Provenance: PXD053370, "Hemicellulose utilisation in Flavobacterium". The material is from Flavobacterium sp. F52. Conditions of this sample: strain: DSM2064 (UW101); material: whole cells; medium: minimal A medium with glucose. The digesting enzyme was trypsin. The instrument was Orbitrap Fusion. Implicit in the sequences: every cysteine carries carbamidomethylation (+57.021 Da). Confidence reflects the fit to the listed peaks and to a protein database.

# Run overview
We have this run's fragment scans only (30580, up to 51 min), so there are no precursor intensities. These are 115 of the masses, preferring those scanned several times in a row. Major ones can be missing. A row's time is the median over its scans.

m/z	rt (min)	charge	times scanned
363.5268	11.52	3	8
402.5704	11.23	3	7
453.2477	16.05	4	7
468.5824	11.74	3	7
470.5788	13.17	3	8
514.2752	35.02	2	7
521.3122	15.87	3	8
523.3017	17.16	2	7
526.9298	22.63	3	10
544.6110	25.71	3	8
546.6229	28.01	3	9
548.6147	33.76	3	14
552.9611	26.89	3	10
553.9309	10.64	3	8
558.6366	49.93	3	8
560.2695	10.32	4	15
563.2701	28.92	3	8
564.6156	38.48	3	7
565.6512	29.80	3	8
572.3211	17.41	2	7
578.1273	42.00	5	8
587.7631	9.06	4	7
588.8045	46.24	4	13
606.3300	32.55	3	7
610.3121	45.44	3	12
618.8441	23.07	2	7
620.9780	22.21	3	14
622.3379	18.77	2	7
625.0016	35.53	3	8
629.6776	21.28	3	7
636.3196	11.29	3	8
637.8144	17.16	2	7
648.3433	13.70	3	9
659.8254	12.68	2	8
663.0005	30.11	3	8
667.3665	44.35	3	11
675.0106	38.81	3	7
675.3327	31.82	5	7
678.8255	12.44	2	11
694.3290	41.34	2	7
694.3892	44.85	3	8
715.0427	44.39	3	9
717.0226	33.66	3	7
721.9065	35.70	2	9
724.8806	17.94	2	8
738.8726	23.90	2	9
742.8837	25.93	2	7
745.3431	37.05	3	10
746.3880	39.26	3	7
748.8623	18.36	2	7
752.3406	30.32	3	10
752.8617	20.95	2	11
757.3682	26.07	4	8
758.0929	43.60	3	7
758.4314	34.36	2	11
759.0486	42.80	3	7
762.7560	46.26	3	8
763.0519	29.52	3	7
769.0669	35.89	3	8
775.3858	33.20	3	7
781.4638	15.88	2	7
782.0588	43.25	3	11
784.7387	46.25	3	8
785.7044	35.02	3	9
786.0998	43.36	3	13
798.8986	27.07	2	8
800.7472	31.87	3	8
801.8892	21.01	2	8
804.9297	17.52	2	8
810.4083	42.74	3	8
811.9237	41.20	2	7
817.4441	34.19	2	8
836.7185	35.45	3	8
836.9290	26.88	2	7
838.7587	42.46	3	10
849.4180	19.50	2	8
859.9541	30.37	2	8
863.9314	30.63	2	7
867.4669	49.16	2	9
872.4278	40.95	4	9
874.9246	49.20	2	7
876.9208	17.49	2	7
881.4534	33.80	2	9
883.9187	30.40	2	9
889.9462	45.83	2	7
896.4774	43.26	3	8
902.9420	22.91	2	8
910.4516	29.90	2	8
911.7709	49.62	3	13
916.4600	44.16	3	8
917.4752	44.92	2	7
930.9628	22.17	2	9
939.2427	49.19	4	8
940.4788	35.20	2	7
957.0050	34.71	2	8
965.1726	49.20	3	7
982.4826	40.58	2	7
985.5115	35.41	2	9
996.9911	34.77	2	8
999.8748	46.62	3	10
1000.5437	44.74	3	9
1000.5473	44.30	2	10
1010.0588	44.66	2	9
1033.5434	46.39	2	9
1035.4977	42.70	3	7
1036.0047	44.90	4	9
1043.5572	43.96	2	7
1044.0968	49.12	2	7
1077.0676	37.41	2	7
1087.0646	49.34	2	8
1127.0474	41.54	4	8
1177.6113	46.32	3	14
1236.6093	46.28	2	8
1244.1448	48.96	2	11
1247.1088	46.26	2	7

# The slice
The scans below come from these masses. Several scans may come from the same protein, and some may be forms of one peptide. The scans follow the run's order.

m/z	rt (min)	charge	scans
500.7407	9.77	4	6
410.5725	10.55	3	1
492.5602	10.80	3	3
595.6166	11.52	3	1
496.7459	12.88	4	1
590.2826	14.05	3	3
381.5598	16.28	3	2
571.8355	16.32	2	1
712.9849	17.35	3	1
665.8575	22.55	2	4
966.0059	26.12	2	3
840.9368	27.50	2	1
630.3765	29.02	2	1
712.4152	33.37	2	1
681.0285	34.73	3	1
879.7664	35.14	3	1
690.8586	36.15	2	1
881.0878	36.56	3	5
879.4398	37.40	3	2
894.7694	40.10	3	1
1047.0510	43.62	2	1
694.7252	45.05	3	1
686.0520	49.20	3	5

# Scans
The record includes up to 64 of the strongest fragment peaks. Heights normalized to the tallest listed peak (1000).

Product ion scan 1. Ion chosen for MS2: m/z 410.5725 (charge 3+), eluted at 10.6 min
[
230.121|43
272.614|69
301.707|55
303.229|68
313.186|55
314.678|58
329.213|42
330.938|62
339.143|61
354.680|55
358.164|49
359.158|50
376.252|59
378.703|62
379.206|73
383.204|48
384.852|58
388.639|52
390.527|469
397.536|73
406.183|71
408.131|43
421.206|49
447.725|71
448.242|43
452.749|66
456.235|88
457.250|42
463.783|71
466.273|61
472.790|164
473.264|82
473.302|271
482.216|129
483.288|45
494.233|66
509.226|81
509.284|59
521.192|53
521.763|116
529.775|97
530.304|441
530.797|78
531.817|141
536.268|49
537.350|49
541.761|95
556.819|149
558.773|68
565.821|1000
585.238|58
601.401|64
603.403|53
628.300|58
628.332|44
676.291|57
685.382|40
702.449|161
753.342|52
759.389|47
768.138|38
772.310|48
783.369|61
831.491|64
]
Sequence: VADLETKPTKK (99%)
Fragment assignments: 376.25: y3 +TKK; 473.30: y4 +P; 601.40: y5 +K; 702.45: y6 +T; 831.49: y7 +E; 472.79: y8++ +L; 530.30: y9++ +D; 565.82: y10++ +A; 379.21: b7++; 463.78: y8-H2O++; 556.82: y10-H2O++

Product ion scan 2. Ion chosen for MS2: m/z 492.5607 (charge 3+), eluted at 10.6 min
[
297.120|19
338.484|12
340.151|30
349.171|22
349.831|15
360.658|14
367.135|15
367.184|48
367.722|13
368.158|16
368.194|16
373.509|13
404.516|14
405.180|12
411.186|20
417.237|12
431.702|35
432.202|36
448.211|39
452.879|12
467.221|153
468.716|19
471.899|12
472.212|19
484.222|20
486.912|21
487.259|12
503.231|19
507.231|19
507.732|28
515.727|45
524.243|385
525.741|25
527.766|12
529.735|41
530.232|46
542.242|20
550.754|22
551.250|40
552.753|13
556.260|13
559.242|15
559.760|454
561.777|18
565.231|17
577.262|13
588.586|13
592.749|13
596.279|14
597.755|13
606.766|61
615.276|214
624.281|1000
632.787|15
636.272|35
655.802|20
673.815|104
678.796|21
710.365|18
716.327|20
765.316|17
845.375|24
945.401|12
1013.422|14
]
Sequence: EVEANAERESGER (99%)
Fragment assignments: 448.21: y4; 367.18: y6++ +RE; 431.70: y7++ +E; 467.22: y8++ +A; 524.24: y9++ +N; 559.76: y10++ +A; 373.51: y10+++; 624.28: y11++ +E; 673.82: y12++ +V; 559.24: y5-H2O; 716.33: y6-NH3; 845.38: y7-NH3; 515.73: y9-NH3++; 550.75: y10-H2O++; 551.25: y10-NH3++; 615.28: y11-H2O++; 340.15: b3-H2O; 411.19: b4-H2O; 432.20: y7++ M+1

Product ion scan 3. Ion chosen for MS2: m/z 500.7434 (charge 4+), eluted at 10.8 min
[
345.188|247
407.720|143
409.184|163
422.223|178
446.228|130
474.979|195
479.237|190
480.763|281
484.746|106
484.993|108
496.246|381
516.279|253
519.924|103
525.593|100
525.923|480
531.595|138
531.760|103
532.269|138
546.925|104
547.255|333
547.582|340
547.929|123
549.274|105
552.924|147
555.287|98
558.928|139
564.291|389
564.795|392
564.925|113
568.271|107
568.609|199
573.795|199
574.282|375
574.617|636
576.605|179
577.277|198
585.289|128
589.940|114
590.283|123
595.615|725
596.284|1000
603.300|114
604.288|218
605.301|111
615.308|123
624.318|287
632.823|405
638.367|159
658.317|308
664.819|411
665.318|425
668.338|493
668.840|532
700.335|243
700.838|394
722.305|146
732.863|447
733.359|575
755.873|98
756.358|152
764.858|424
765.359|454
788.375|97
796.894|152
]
Sequence: SKGAQEAHEAIRPTDM(+15.99)SR (99%)
Fragment assignments: 409.18: y3 +M(+15.99)SR; 722.31: y6 +PTD; 496.25: y8++ +IR; 531.76: y9++ +A; 596.28: y10++ +E; 664.82: y11++ +H; 700.34: y12++ +A; 764.86: y13++ +E; 552.92: y14+++ +Q; 576.61: y15+++ +A; 595.62: y16+++ +G; 345.19: y3-CH4SO; 564.29: y10-CH4SO++; 632.82: y11-CH4SO++; 668.34: y12-CH4SO++; 756.36: y13-NH3++; 484.75: precursor-CH4SO++++; 484.99: precursor-CH4SO++++ M+1; 564.80: y10-CH4SO++ M+1; 665.32: y11++ M+1; 668.84: y12-CH4SO++ M+1; 700.84: y12++ M+1; 765.36: y13++ M+1

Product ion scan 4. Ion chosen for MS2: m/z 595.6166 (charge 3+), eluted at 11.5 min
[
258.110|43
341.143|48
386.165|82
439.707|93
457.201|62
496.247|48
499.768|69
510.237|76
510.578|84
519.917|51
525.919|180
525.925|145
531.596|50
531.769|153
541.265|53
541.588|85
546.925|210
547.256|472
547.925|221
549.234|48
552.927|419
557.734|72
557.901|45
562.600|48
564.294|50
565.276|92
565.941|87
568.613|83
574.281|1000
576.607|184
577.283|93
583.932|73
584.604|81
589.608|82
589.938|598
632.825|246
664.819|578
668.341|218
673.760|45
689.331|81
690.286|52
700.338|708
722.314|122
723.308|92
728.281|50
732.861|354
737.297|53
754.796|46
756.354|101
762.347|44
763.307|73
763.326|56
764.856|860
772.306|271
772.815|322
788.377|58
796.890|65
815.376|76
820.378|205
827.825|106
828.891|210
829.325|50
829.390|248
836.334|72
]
Compared with scan 3, the neutral mass is about 215.12 Da lighter. Shared peaks include scan 3's y6, y8++, y9++, y11++, y12++, y13++, y14+++ and y15+++.
Sequence: GAQEAHEAIRPTDM(+15.99)SR (99%)
Fragment assignments: 722.31: y6; 439.71: y7++ +R; 496.25: y8++ +I; 531.77: y9++ +A; 664.82: y11++ +HE; 700.34: y12++ +A; 764.86: y13++ +E; 828.89: y14++ +Q; 552.93: y14+++; 576.61: y15+++ +A; 386.17: b4; 457.20: b5 +A; 723.31: b7 +HE; 762.35: b14++; 499.77: y9-CH4SO++; 668.34: y12-CH4SO++; 732.86: y13-CH4SO++; 756.35: y13-NH3++; 796.89: y14-CH4SO++; 820.38: y14-NH3++; 574.28: precursor-CH4SO+++; 589.61: precursor-H2O+++; 589.94: precursor-NH3+++; 829.39: y14++ M+1

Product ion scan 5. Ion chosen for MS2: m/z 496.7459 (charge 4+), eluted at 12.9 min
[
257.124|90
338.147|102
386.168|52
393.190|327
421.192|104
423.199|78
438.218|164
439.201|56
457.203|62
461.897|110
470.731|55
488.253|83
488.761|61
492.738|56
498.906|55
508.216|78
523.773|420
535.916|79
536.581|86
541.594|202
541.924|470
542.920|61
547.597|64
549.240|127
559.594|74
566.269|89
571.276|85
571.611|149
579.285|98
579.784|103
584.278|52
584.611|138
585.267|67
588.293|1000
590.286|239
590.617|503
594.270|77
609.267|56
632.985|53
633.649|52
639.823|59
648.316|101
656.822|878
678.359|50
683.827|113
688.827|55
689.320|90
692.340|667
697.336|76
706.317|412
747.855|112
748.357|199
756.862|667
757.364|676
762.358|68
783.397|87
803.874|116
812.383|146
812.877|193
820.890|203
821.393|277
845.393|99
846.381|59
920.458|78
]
Compared with scan 3, this peptide measures about 15.99 Da lighter. Shifted by that mass, divided by the ion's charge: that scan's y3 to 393.19, y6 to 706.32, y8++ to 488.25, y9++ to 523.77, y10++ to 588.29.
Sequence: SKGAQEAHEAIRPTDMSR (90%) or SKGAQEAHEAIRPTDM(+15.99)AR (5%)
More than one peptide fits the precursor and some of the fragments.
Fragment assignments (best match): 393.19: y3 +MSR; 508.22: y4 +D; 609.27: y5 +T; 706.32: y6 +P; 488.25: y8++ +IR; 523.77: y9++ +A; 588.29: y10++ +E; 656.82: y11++ +H; 438.22: y11+++; 692.34: y12++ +A; 461.90: y12+++; 756.86: y13++ +E; 820.89: y14++ +Q; 547.60: y14+++; 571.28: y15+++ +A; 590.29: y16+++ +G; 632.99: y17+++ +K; 639.82: b12++; 845.39: y7-NH3; 423.20: y7-NH3++; 579.29: y10-H2O++; 579.78: y10-NH3++; 648.32: y11-NH3++; 683.83: y12-NH3++; 747.86: y13-H2O++; 812.38: y14-NH3++; 257.12: internal GAQ; 338.15: internal EAH; 386.17: internal GAQE; 571.61: y15+++ M+1; 590.62: y16+++ M+1; 748.36: y13-H2O++ M+1; 757.36: y13++ M+1; 812.88: y14-NH3++ M+1; 821.39: y14++ M+1

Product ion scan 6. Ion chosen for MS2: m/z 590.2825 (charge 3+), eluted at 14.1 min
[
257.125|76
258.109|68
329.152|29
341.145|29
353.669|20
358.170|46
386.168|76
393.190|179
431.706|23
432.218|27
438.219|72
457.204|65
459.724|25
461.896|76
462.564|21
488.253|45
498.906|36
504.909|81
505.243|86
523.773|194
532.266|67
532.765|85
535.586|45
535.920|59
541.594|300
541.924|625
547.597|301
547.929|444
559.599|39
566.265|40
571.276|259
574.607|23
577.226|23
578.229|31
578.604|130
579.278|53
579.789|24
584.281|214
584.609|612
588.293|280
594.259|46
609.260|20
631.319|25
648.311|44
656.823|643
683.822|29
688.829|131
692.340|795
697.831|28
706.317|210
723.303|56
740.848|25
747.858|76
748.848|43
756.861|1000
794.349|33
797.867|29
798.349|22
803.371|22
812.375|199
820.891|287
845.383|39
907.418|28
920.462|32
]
Against scan 4, the neutral mass is about 16.00 Da lighter. The peaks in common include scan 4's b4, b5 and b7. Moved by the same mass, divided by the ion's charge: scan 4's y6 to 706.32, y7++ to 431.71, y8++ to 488.25, y9++ to 523.77, y11++ to 656.82.
Sequence: GAQEAHEAIRPTDMSR (90%) or GAQEAHEAIRPTDM(+15.99)AR (10%)
More than one peptide fits the precursor and some of the fragments.
Fragment assignments (best match): 393.19: y3 +MSR; 609.26: y5 +TD; 706.32: y6 +P; 431.71: y7++ +R; 488.25: y8++ +I; 523.77: y9++ +A; 588.29: y10++ +E; 656.82: y11++ +H; 692.34: y12++ +A; 756.86: y13++ +E; 504.91: y13+++; 820.89: y14++ +Q; 547.60: y14+++; 571.28: y15+++ +A; 257.13: b3 +GAQ; 386.17: b4 +E; 457.20: b5 +A; 594.26: b6 +H; 723.30: b7 +E; 907.42: b9 +AI; 532.27: b10++ +R; 631.32: b12++ +PT; 688.83: b13++ +D; 797.87: b15++ +MS; 845.38: y7-NH3; 648.31: y11-NH3++; 683.82: y12-NH3++; 747.86: y13-H2O++; 812.38: y14-NH3++; 358.17: a4; 566.27: a6; 584.28: precursor-H2O+++; 584.61: precursor-NH3+++; 258.11: internal QE; 505.24: y13+++ M+1; 532.77: b10++ M+1; 547.93: y14+++ M+1

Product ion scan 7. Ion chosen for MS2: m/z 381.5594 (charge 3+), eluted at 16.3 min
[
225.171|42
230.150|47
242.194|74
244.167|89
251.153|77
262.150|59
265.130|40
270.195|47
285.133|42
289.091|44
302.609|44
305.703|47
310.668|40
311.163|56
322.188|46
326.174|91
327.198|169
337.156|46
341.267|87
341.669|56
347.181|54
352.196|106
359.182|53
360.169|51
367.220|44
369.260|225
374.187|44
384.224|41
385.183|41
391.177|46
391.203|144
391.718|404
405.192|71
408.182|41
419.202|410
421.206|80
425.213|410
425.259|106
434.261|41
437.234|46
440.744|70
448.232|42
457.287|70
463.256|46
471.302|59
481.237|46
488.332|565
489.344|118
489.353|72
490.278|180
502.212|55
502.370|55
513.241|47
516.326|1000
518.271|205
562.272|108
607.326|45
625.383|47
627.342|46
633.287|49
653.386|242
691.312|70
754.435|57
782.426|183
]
Sequence: RIVFHEITK (98%)
Fragment assignments: 490.28: y4; 627.34: y5 +H; 270.20: b2 +RI; 369.26: b3 +V; 516.33: b4 +F; 653.39: b5 +H; 327.20: b5++; 782.43: b6 +E; 391.72: b6++; 230.15: y2-H2O; 242.19: a2; 341.27: a3; 488.33: a4; 754.44: a6; 481.24: internal HEIT; 513.24: internal VFHE

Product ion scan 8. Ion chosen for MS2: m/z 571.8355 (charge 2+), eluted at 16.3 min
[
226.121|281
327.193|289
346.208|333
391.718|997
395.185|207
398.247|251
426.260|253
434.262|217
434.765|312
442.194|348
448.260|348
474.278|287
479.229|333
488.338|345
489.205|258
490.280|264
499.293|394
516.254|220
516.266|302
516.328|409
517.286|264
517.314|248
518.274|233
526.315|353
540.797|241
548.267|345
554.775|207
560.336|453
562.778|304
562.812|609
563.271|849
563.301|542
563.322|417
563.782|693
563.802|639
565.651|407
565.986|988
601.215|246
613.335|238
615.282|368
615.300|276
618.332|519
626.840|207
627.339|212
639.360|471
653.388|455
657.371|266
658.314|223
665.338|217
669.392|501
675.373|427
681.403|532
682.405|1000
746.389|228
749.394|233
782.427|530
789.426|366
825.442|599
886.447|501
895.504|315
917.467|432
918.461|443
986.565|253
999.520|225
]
Same neutral mass as scan 7, in a different charge state and at about the same time. Recurring here: that scan's b4, b5, b5++, b6, b6++, y4 and y5.
Sequence: RIVFHEITK (99%)
Fragment assignments: 490.28: y4; 627.34: y5 +H; 986.57: y8 +IVF; 516.33: b4; 653.39: b5 +H; 327.19: b5++; 782.43: b6 +E; 391.72: b6++; 895.50: b7 +I; 448.26: b7++; 499.29: b4-NH3; 563.32: precursor-NH3++
Apparently also in the isolation window: EGRPIKIENNTIAGAK, charge 3, m/z 570.99; its peaks: 346.21: y4; 560.34: y6; 681.40: b6; 917.47: y9

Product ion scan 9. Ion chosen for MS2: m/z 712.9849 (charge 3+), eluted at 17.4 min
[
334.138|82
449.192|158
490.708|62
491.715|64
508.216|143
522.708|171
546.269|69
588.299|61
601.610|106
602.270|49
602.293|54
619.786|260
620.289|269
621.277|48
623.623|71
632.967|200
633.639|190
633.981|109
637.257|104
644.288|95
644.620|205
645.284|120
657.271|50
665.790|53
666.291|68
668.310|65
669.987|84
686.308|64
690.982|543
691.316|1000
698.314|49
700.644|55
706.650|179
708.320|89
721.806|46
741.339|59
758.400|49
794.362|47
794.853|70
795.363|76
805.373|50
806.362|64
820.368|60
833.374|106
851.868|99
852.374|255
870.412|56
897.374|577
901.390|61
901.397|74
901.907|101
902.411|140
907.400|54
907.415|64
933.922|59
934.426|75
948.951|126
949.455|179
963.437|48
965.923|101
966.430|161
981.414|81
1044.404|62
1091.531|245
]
Sequence: no reliable match

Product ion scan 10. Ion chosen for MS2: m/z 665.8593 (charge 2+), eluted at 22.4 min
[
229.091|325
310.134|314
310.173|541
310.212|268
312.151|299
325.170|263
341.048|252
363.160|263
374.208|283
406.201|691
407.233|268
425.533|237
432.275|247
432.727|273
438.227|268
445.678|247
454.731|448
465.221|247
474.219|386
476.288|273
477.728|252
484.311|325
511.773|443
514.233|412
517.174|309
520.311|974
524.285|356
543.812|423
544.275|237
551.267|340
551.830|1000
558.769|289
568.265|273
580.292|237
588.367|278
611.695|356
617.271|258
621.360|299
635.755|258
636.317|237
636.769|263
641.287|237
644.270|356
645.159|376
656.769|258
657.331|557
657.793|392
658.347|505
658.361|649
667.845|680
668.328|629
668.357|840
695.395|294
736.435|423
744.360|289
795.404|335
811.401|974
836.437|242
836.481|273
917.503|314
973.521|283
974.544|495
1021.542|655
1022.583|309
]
Sequence: NNRPDLTPLYK (99%)
Fragment assignments: 310.17: y2 +YK; 520.31: y4 +PL; 621.36: y5 +T; 229.09: b2 +NN; 811.40: b7; 406.20: b7++; 454.73: b8++ +P; 1021.54: b9 +L; 465.22: b4-NH3; 374.21: internal PLY

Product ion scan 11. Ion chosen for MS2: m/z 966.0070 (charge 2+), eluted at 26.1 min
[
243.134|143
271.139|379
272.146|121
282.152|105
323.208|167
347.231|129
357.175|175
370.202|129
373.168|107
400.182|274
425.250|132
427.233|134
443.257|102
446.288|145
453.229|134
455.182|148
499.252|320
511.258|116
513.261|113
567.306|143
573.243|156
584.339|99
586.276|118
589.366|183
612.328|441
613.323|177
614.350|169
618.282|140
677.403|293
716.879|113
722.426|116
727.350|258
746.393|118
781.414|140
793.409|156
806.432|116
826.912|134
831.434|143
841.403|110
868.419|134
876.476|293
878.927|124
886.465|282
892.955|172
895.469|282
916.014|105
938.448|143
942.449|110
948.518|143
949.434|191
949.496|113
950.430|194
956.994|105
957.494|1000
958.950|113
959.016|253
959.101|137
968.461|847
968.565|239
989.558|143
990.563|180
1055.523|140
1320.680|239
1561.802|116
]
Sequence: AAQVELDNTLAESNKLSK (99%)
Fragment assignments: 347.23: y3 +LSK; 589.37: y5 +NK; 876.48: y8 +AES; 989.56: y9 +L; 716.88: y13++; 1561.80: y14 +E; 781.41: y14++; 271.14: b3 +AAQ; 370.20: b4 +V; 499.25: b5 +E; 612.33: b6 +L; 727.35: b7 +D; 841.40: b8 +N; 942.45: b9 +T; 1055.52: b10 +L; 892.96: b17++; 886.47: y16-NH3++; 584.34: a6; 956.99: precursor-H2O++; 957.49: precursor-NH3++; 357.18: internal QVE; 443.26: internal SNKL

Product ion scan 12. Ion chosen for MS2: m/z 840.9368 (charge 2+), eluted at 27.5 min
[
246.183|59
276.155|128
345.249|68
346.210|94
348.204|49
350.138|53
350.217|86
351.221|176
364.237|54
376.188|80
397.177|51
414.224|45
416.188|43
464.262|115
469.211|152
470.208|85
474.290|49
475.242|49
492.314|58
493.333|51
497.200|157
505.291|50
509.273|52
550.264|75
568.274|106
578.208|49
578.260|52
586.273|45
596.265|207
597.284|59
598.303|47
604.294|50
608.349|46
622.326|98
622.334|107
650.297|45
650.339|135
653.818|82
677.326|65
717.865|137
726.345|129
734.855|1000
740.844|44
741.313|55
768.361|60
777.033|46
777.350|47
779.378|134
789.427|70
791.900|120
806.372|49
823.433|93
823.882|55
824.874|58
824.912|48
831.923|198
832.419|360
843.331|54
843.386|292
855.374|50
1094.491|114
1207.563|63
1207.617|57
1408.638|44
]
Sequence: VIHNWEEEGIVVEK (45%) or VLHNWEEEGIVVEK (45%)
The sequence fits with Ile and with Leu.
Fragment assignments (best match): 276.16: y2 +EK; 474.29: y4 +VV; 734.86: y12++; 350.22: b3 +VIH; 464.26: b4 +N; 650.34: b5 +W; 779.38: b6 +E; 1094.49: b9 +EEG; 1207.56: b10 +I; 604.29: b10++; 653.82: b11++ +V; 726.35: y12-NH3++; 831.92: precursor-H2O++; 832.42: precursor-NH3++

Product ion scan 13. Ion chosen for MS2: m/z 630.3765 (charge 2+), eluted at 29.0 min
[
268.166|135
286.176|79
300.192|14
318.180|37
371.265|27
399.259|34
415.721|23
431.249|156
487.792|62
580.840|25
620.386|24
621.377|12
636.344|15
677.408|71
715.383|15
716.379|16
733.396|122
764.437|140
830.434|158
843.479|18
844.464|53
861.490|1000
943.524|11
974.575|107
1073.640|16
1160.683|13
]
Sequence: VSVLPSGGFLRK (99%)
Fragment assignments: 620.39: y5; 677.41: y6 +G; 764.44: y7 +S; 861.49: y8 +P; 431.25: y8++; 974.58: y9 +L; 487.79: y9++; 1073.64: y10 +V; 1160.68: y11 +S; 580.84: y11++; 286.18: b3 +VSV; 399.26: b4 +L; 843.48: y8-H2O; 268.17: b3-H2O; 371.27: a4; 300.19: internal SVL; 318.18: internal GFL

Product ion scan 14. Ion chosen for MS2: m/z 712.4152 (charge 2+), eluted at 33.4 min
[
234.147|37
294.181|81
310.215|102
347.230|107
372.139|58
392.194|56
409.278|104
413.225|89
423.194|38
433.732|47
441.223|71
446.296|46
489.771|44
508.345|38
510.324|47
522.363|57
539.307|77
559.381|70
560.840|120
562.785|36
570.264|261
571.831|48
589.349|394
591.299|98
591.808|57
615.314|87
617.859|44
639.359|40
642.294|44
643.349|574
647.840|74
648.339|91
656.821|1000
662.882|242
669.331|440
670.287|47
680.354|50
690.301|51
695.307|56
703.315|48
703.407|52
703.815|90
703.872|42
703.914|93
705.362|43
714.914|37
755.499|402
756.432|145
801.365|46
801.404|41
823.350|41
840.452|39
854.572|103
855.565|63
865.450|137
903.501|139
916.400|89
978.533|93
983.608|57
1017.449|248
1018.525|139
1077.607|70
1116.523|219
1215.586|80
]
Sequence: VFGHEVPVIVLSK (99%)
Fragment assignments: 234.15: y2 +SK; 347.23: y3 +L; 446.30: y4 +V; 559.38: y5 +I; 755.50: y7 +PV; 854.57: y8 +V; 983.61: y9 +E; 560.84: y10++ +H; 589.35: y11++ +G; 662.88: y12++ +F; 441.22: b4; 570.26: b5 +E; 669.33: b6 +V; 865.45: b8 +PV; 978.53: b9 +I; 489.77: b9++; 1077.61: b10 +V; 539.31: b10++; 639.36: b12++ +LS; 413.23: a4; 703.41: precursor-H2O++; 703.91: precursor-NH3++; 423.19: internal GHEV; 522.36: internal PVIVL
Apparently also in the isolation window: IPVVTDADYSAFK, charge 2, m/z 713.36; its peaks: 294.18: y2; 409.28: b4; 510.32: b5; 615.31: y5; 916.40: y8; 1017.45: y9; 1116.52: y10; 1215.59: y11

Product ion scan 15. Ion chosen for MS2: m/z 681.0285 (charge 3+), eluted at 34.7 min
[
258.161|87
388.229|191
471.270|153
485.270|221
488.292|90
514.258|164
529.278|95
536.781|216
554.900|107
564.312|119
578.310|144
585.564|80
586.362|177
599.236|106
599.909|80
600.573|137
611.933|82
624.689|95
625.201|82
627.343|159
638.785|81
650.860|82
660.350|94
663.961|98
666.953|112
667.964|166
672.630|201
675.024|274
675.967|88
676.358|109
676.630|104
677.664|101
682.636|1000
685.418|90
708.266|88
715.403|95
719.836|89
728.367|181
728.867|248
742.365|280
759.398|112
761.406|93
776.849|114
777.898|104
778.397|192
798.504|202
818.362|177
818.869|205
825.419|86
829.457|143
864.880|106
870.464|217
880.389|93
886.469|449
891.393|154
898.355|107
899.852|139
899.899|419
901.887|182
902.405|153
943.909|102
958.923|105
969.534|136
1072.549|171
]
Sequence: RDEILDKVWGNEVVVGGR (99%)
Fragment assignments: 388.23: y4; 586.36: y6 +VV; 715.40: y7 +E; 829.46: y8 +N; 886.47: y9 +G; 1072.55: y10 +W; 536.78: y10++; 514.26: b4; 627.34: b5 +L; 742.37: b6 +D; 870.46: b7 +K; 969.53: b8 +V; 485.27: b8++; 578.31: b9++ +W; 728.37: b12++ +GNE; 777.90: b13++ +V; 675.02: precursor-H2O+++; 471.27: internal KVWG; 529.28: internal DKVW; 728.87: b12++ M+1; 778.40: b13++ M+1

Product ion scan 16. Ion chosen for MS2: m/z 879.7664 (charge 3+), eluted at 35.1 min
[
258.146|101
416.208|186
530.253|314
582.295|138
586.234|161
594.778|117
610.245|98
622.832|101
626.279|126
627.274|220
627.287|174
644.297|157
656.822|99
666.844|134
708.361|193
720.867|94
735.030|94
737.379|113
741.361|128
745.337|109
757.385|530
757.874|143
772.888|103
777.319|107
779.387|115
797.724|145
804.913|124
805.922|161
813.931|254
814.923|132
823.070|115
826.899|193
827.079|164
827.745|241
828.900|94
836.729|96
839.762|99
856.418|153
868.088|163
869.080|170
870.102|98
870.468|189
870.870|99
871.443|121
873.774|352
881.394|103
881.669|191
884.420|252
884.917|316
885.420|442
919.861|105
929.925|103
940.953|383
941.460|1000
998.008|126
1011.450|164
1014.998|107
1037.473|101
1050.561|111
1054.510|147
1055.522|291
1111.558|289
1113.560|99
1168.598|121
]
Sequence: ASGSLNNILDTNKGQIN(+0.98)GMVSNFNK (85%)
Fragment assignments: 708.36: y6; 1011.45: y9 +N(+0.98)GM; 826.90: y15++; 884.42: y16++ +D; 940.95: y17++ +L; 1054.51: y19++ +NI; 1111.56: y20++ +N; 827.08: y23+++ +GSL; 416.21: b5; 530.25: b6 +N; 644.30: b7 +N; 757.39: b8 +I; 870.47: b9 +L; 813.93: b16++; 871.44: b17++ +N(+0.98); 1015.00: b20++ +GMV; 626.28: b7-H2O; 627.27: b7-NH3; 804.91: b16-H2O++; 873.77: precursor-H2O+++; 884.92: y16++ M+1; 885.42: y16++ M+2

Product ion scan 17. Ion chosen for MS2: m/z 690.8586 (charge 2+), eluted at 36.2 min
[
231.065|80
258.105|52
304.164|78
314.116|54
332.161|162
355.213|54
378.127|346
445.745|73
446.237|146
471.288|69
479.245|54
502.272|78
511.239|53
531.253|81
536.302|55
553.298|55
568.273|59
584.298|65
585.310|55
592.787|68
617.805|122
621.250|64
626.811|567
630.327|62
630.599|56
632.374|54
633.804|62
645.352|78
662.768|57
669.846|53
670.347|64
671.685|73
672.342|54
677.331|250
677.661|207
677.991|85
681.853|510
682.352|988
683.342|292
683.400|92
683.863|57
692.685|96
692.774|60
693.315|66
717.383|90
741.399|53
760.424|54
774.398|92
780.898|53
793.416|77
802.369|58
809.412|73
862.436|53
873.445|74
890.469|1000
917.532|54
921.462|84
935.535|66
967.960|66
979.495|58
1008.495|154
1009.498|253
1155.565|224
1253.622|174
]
Sequence: KPFSFEELVER (99%)
Fragment assignments: 304.16: y2 +ER; 645.35: y5 +ELV; 774.40: y6 +E; 921.46: y7 +F; 1008.50: y8 +S; 1155.57: y9 +F; 626.81: y10++ +P; 617.81: y10-H2O++; 355.21: b3-H2O; 681.85: precursor-H2O++; 682.35: precursor-NH3++; 332.16: internal PFS

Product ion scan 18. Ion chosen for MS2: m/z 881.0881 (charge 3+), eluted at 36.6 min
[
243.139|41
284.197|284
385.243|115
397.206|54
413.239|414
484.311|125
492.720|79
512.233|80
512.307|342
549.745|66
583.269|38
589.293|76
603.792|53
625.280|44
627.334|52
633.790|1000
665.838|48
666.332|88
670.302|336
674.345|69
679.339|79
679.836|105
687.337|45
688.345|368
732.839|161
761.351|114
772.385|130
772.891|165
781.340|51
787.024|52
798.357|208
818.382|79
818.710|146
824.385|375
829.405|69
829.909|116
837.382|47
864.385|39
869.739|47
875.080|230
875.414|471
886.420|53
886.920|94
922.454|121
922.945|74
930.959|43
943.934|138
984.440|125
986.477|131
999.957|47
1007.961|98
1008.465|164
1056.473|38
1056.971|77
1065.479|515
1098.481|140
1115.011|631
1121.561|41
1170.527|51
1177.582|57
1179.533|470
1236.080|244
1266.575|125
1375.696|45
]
Sequence: GLLEVDQDHLGPTPANWQSADYSK (99%)
Fragment assignments: 397.21: y3 +YSK; 512.23: y4 +D; 583.27: y5 +A; 670.30: y6 +S; 798.36: y7 +Q; 984.44: y8 +W; 492.72: y8++; 1098.48: y9 +N; 549.75: y9++; 1266.58: y11 +PA; 633.79: y11++; 732.84: y13++ +PT; 761.35: y14++ +G; 886.42: y16++ +HL; 943.93: y17++ +D; 1007.96: y18++ +Q; 1065.48: y19++ +D; 1115.01: y20++ +V; 1179.53: y21++ +E; 1236.08: y22++ +L; 824.39: y22+++; 284.20: b3 +GLL; 413.24: b4 +E; 512.31: b5 +V; 627.33: b6 +D; 1177.58: b11; 589.29: b11++; 1375.70: b13 +PT; 688.35: b13++; 772.39: b15++ +PA; 829.41: b16++ +N; 922.45: b17++ +W; 986.48: b18++ +Q; 781.34: y7-NH3; 625.28: y11-NH3++; 1056.47: y19-H2O++; 1056.97: y19-NH3++; 1170.53: y21-H2O++; 679.34: b13-H2O++; 679.84: b13-NH3++; 385.24: a4; 484.31: a5; 875.08: precursor-H2O+++; 875.41: precursor-NH3+++; 772.89: b15++ M+1; 829.91: b16++ M+1; 886.92: y16++ M+1; 1008.47: y18++ M+1

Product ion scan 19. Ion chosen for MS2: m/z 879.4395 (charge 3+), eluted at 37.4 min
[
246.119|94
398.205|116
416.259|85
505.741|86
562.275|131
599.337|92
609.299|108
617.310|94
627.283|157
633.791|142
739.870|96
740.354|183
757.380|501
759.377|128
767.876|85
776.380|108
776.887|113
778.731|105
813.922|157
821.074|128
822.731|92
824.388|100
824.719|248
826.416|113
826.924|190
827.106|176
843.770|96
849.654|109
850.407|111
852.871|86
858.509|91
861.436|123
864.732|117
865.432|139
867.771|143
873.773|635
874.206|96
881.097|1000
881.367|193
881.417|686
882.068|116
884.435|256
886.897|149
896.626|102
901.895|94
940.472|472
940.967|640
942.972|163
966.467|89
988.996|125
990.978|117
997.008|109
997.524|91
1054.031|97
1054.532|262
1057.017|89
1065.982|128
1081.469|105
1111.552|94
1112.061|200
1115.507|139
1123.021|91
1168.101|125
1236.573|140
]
Compared with scan 16, this peptide measures about 0.98 Da lighter. Shared peaks include scan 16's b8 and b16++. Moved by the same mass, divided by the ion's charge: that scan's y15++ to 826.42, y17++ to 940.47, y19++ to 1054.03.
Sequence: ASGSLNNILDTNKGQINGMVSNFNK (90%)
Fragment assignments: 609.30: y5; 505.74: y9++; 562.28: y10++ +I; 826.42: y15++; 940.47: y17++ +LD; 997.01: y18++ +I; 1054.03: y19++ +N; 757.38: b8; 813.92: b16++; 617.31: y11-H2O++; 398.21: b5-H2O; 627.28: b7-NH3; 740.35: b8-NH3; 873.77: precursor-NH3+++; 826.92: y15++ M+1; 940.97: y17++ M+1

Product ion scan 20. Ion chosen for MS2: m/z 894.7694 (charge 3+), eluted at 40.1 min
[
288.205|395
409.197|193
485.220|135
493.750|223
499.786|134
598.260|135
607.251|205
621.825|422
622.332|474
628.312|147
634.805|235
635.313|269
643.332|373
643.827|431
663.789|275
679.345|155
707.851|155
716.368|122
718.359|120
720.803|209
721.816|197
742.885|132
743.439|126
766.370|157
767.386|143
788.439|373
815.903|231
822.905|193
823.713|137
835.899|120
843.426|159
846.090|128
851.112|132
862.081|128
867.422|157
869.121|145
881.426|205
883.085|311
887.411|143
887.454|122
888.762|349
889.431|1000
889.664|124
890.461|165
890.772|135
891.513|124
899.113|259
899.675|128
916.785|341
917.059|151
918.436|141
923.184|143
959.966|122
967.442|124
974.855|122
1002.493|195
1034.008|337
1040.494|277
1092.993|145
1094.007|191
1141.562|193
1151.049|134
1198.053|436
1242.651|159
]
Sequence: KDTGNTFYILDEPTTGLHFEDIR (90%)
Fragment assignments: 288.21: y2 +IR; 679.35: y5 +FED; 493.75: y8++ +GLH; 643.33: y11++ +PTT; 707.85: y12++ +E; 959.97: y16++; 1040.49: b9; 634.81: b11++ +LD; 1002.49: b18++; 1198.05: b21++ +FED; 888.76: precursor-H2O+++

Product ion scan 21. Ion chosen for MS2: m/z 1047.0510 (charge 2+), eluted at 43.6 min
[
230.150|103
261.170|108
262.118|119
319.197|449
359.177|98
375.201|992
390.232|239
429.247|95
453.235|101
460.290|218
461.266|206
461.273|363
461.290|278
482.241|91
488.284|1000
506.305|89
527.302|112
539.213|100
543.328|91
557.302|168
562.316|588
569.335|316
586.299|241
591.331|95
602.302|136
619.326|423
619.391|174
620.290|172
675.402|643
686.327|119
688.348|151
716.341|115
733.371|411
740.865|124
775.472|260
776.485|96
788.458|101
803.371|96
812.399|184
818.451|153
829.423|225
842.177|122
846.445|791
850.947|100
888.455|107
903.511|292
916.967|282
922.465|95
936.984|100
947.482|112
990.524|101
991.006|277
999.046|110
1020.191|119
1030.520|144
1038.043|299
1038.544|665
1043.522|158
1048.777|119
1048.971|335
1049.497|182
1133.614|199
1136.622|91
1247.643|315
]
Sequence: IFNLMNIDTQEVLTAAATK (99%)
Fragment assignments: 319.20: y3 +ATK; 390.23: y4 +A; 461.27: y5 +A; 562.32: y6 +T; 675.40: y7 +L; 903.51: y9 +EV; 1247.64: y12 +DTQ; 916.97: y17++; 375.20: b3 +IFN; 488.28: b4 +L; 619.33: b5 +M; 733.37: b6 +N; 846.45: b7 +I; 230.15: y2-H2O; 850.95: y16-H2O++; 602.30: b5-NH3; 716.34: b6-NH3; 829.42: b7-NH3; 460.29: a4; 591.33: a5; 818.45: a7; 1038.04: precursor-H2O++; 262.12: internal FN; 1038.54: precursor-H2O++ M+1

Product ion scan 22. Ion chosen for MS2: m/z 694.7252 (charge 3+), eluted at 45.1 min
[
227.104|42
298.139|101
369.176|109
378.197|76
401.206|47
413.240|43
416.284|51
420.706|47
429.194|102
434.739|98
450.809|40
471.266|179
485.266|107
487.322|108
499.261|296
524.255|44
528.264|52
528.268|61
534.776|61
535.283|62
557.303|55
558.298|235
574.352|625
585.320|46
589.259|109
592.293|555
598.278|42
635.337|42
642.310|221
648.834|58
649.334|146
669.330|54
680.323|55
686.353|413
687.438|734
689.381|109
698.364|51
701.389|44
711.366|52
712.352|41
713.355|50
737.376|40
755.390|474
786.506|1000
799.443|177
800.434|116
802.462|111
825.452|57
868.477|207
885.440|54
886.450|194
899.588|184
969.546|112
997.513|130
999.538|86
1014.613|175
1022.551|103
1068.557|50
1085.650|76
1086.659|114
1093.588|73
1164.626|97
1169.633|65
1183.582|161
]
Sequence: no confident match

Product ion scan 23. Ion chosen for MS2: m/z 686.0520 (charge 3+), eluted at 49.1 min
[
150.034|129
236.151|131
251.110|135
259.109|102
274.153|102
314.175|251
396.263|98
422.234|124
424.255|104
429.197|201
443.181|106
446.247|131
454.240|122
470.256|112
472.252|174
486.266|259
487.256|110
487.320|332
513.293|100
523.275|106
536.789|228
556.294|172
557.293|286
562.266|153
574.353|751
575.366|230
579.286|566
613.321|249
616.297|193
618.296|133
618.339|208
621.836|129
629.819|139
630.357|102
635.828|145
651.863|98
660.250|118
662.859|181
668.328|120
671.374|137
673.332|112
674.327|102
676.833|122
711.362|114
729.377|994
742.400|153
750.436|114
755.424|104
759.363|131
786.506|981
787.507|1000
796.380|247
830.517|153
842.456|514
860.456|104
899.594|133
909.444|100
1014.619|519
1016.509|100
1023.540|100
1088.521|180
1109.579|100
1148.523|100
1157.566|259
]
Sequence: TAKGEEILEADIVLSAVGIK (90%)
Fragment assignments: 487.32: y5; 574.35: y6 +S; 786.51: y8 +VL; 899.59: y9 +I; 1014.62: y10 +D; 487.26: b5; 616.30: b6 +E; 729.38: b7 +I; 842.46: b8 +L; 1157.57: b11 +EAD; 579.29: b11++; 635.83: b12++ +I; 711.36: b7-H2O; 429.20: internal GEEI; 787.51: y8 M+1

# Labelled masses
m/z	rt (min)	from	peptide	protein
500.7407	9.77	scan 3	SKGAQEAHEAIRPTDM(+15.99)SR	a variant or close relative of topA
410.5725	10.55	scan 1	VADLETKPTKK	topA
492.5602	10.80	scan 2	EVEANAERESGER	topA
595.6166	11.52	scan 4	GAQEAHEAIRPTDM(+15.99)SR	topA
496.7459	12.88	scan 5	SKGAQEAHEAIRPTDMSR	a variant or close relative of topA
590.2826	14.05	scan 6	GAQEAHEAIRPTDMSR	topA
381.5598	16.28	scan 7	RIVFHEITK	topA
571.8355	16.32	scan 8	RIVFHEITK	topA
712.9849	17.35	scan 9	unknown	-
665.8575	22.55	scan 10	NNRPDLTPLYK	UDP-N-acetyl-D-galactosamine dehydrogenase (A0ABY0LZQ0)
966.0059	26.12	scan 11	AAQVELDNTLAESNKLSK	-
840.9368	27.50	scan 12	VIHNWEEEGIVVEK (I or L uncertain)	topA
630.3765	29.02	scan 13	VSVLPSGGFLRK	-
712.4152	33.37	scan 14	VFGHEVPVIVLSK	-
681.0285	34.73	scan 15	RDEILDKVWGNEVVVGGR	Phosphate regulon transcriptional regulatory protein PhoB (A0A1G5K5G7)
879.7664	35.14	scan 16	ASGSLNNILDTNKGQIN(+0.98)GMVSNFNK	-
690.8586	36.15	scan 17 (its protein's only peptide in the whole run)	KPFSFEELVER	czcR (rests on one peptide)
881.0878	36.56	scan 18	GLLEVDQDHLGPTPANWQSADYSK	-
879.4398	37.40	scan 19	ASGSLNNILDTNKGQINGMVSNFNK	-
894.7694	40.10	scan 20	KDTGNTFYILDEPTTGLHFEDIR	UvrABC system protein A (A0A444VX34)
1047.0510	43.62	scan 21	IFNLMNIDTQEVLTAAATK	UDP-N-acetyl-D-galactosamine dehydrogenase (A0ABY0LZQ0)
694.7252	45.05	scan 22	unknown	-
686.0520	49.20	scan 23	TAKGEEILEADIVLSAVGIK	lpdA

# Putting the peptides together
- Scans 1, 2, 3, 4, 5, 6, 7, 8 and 12: 6 peptides of DNA topoisomerase 1 (topA, A0A444W1P6, Flavobacterium anhuiense) or of its close relatives.
- Scans 10 and 21: 2 peptides of UDP-N-acetyl-D-galactosamine dehydrogenase (SAMN02927916_3611, A0ABY0LZQ0, Flavobacterium anhuiense). These scans cover residues 99-109 and 236-254 of its 429 residues.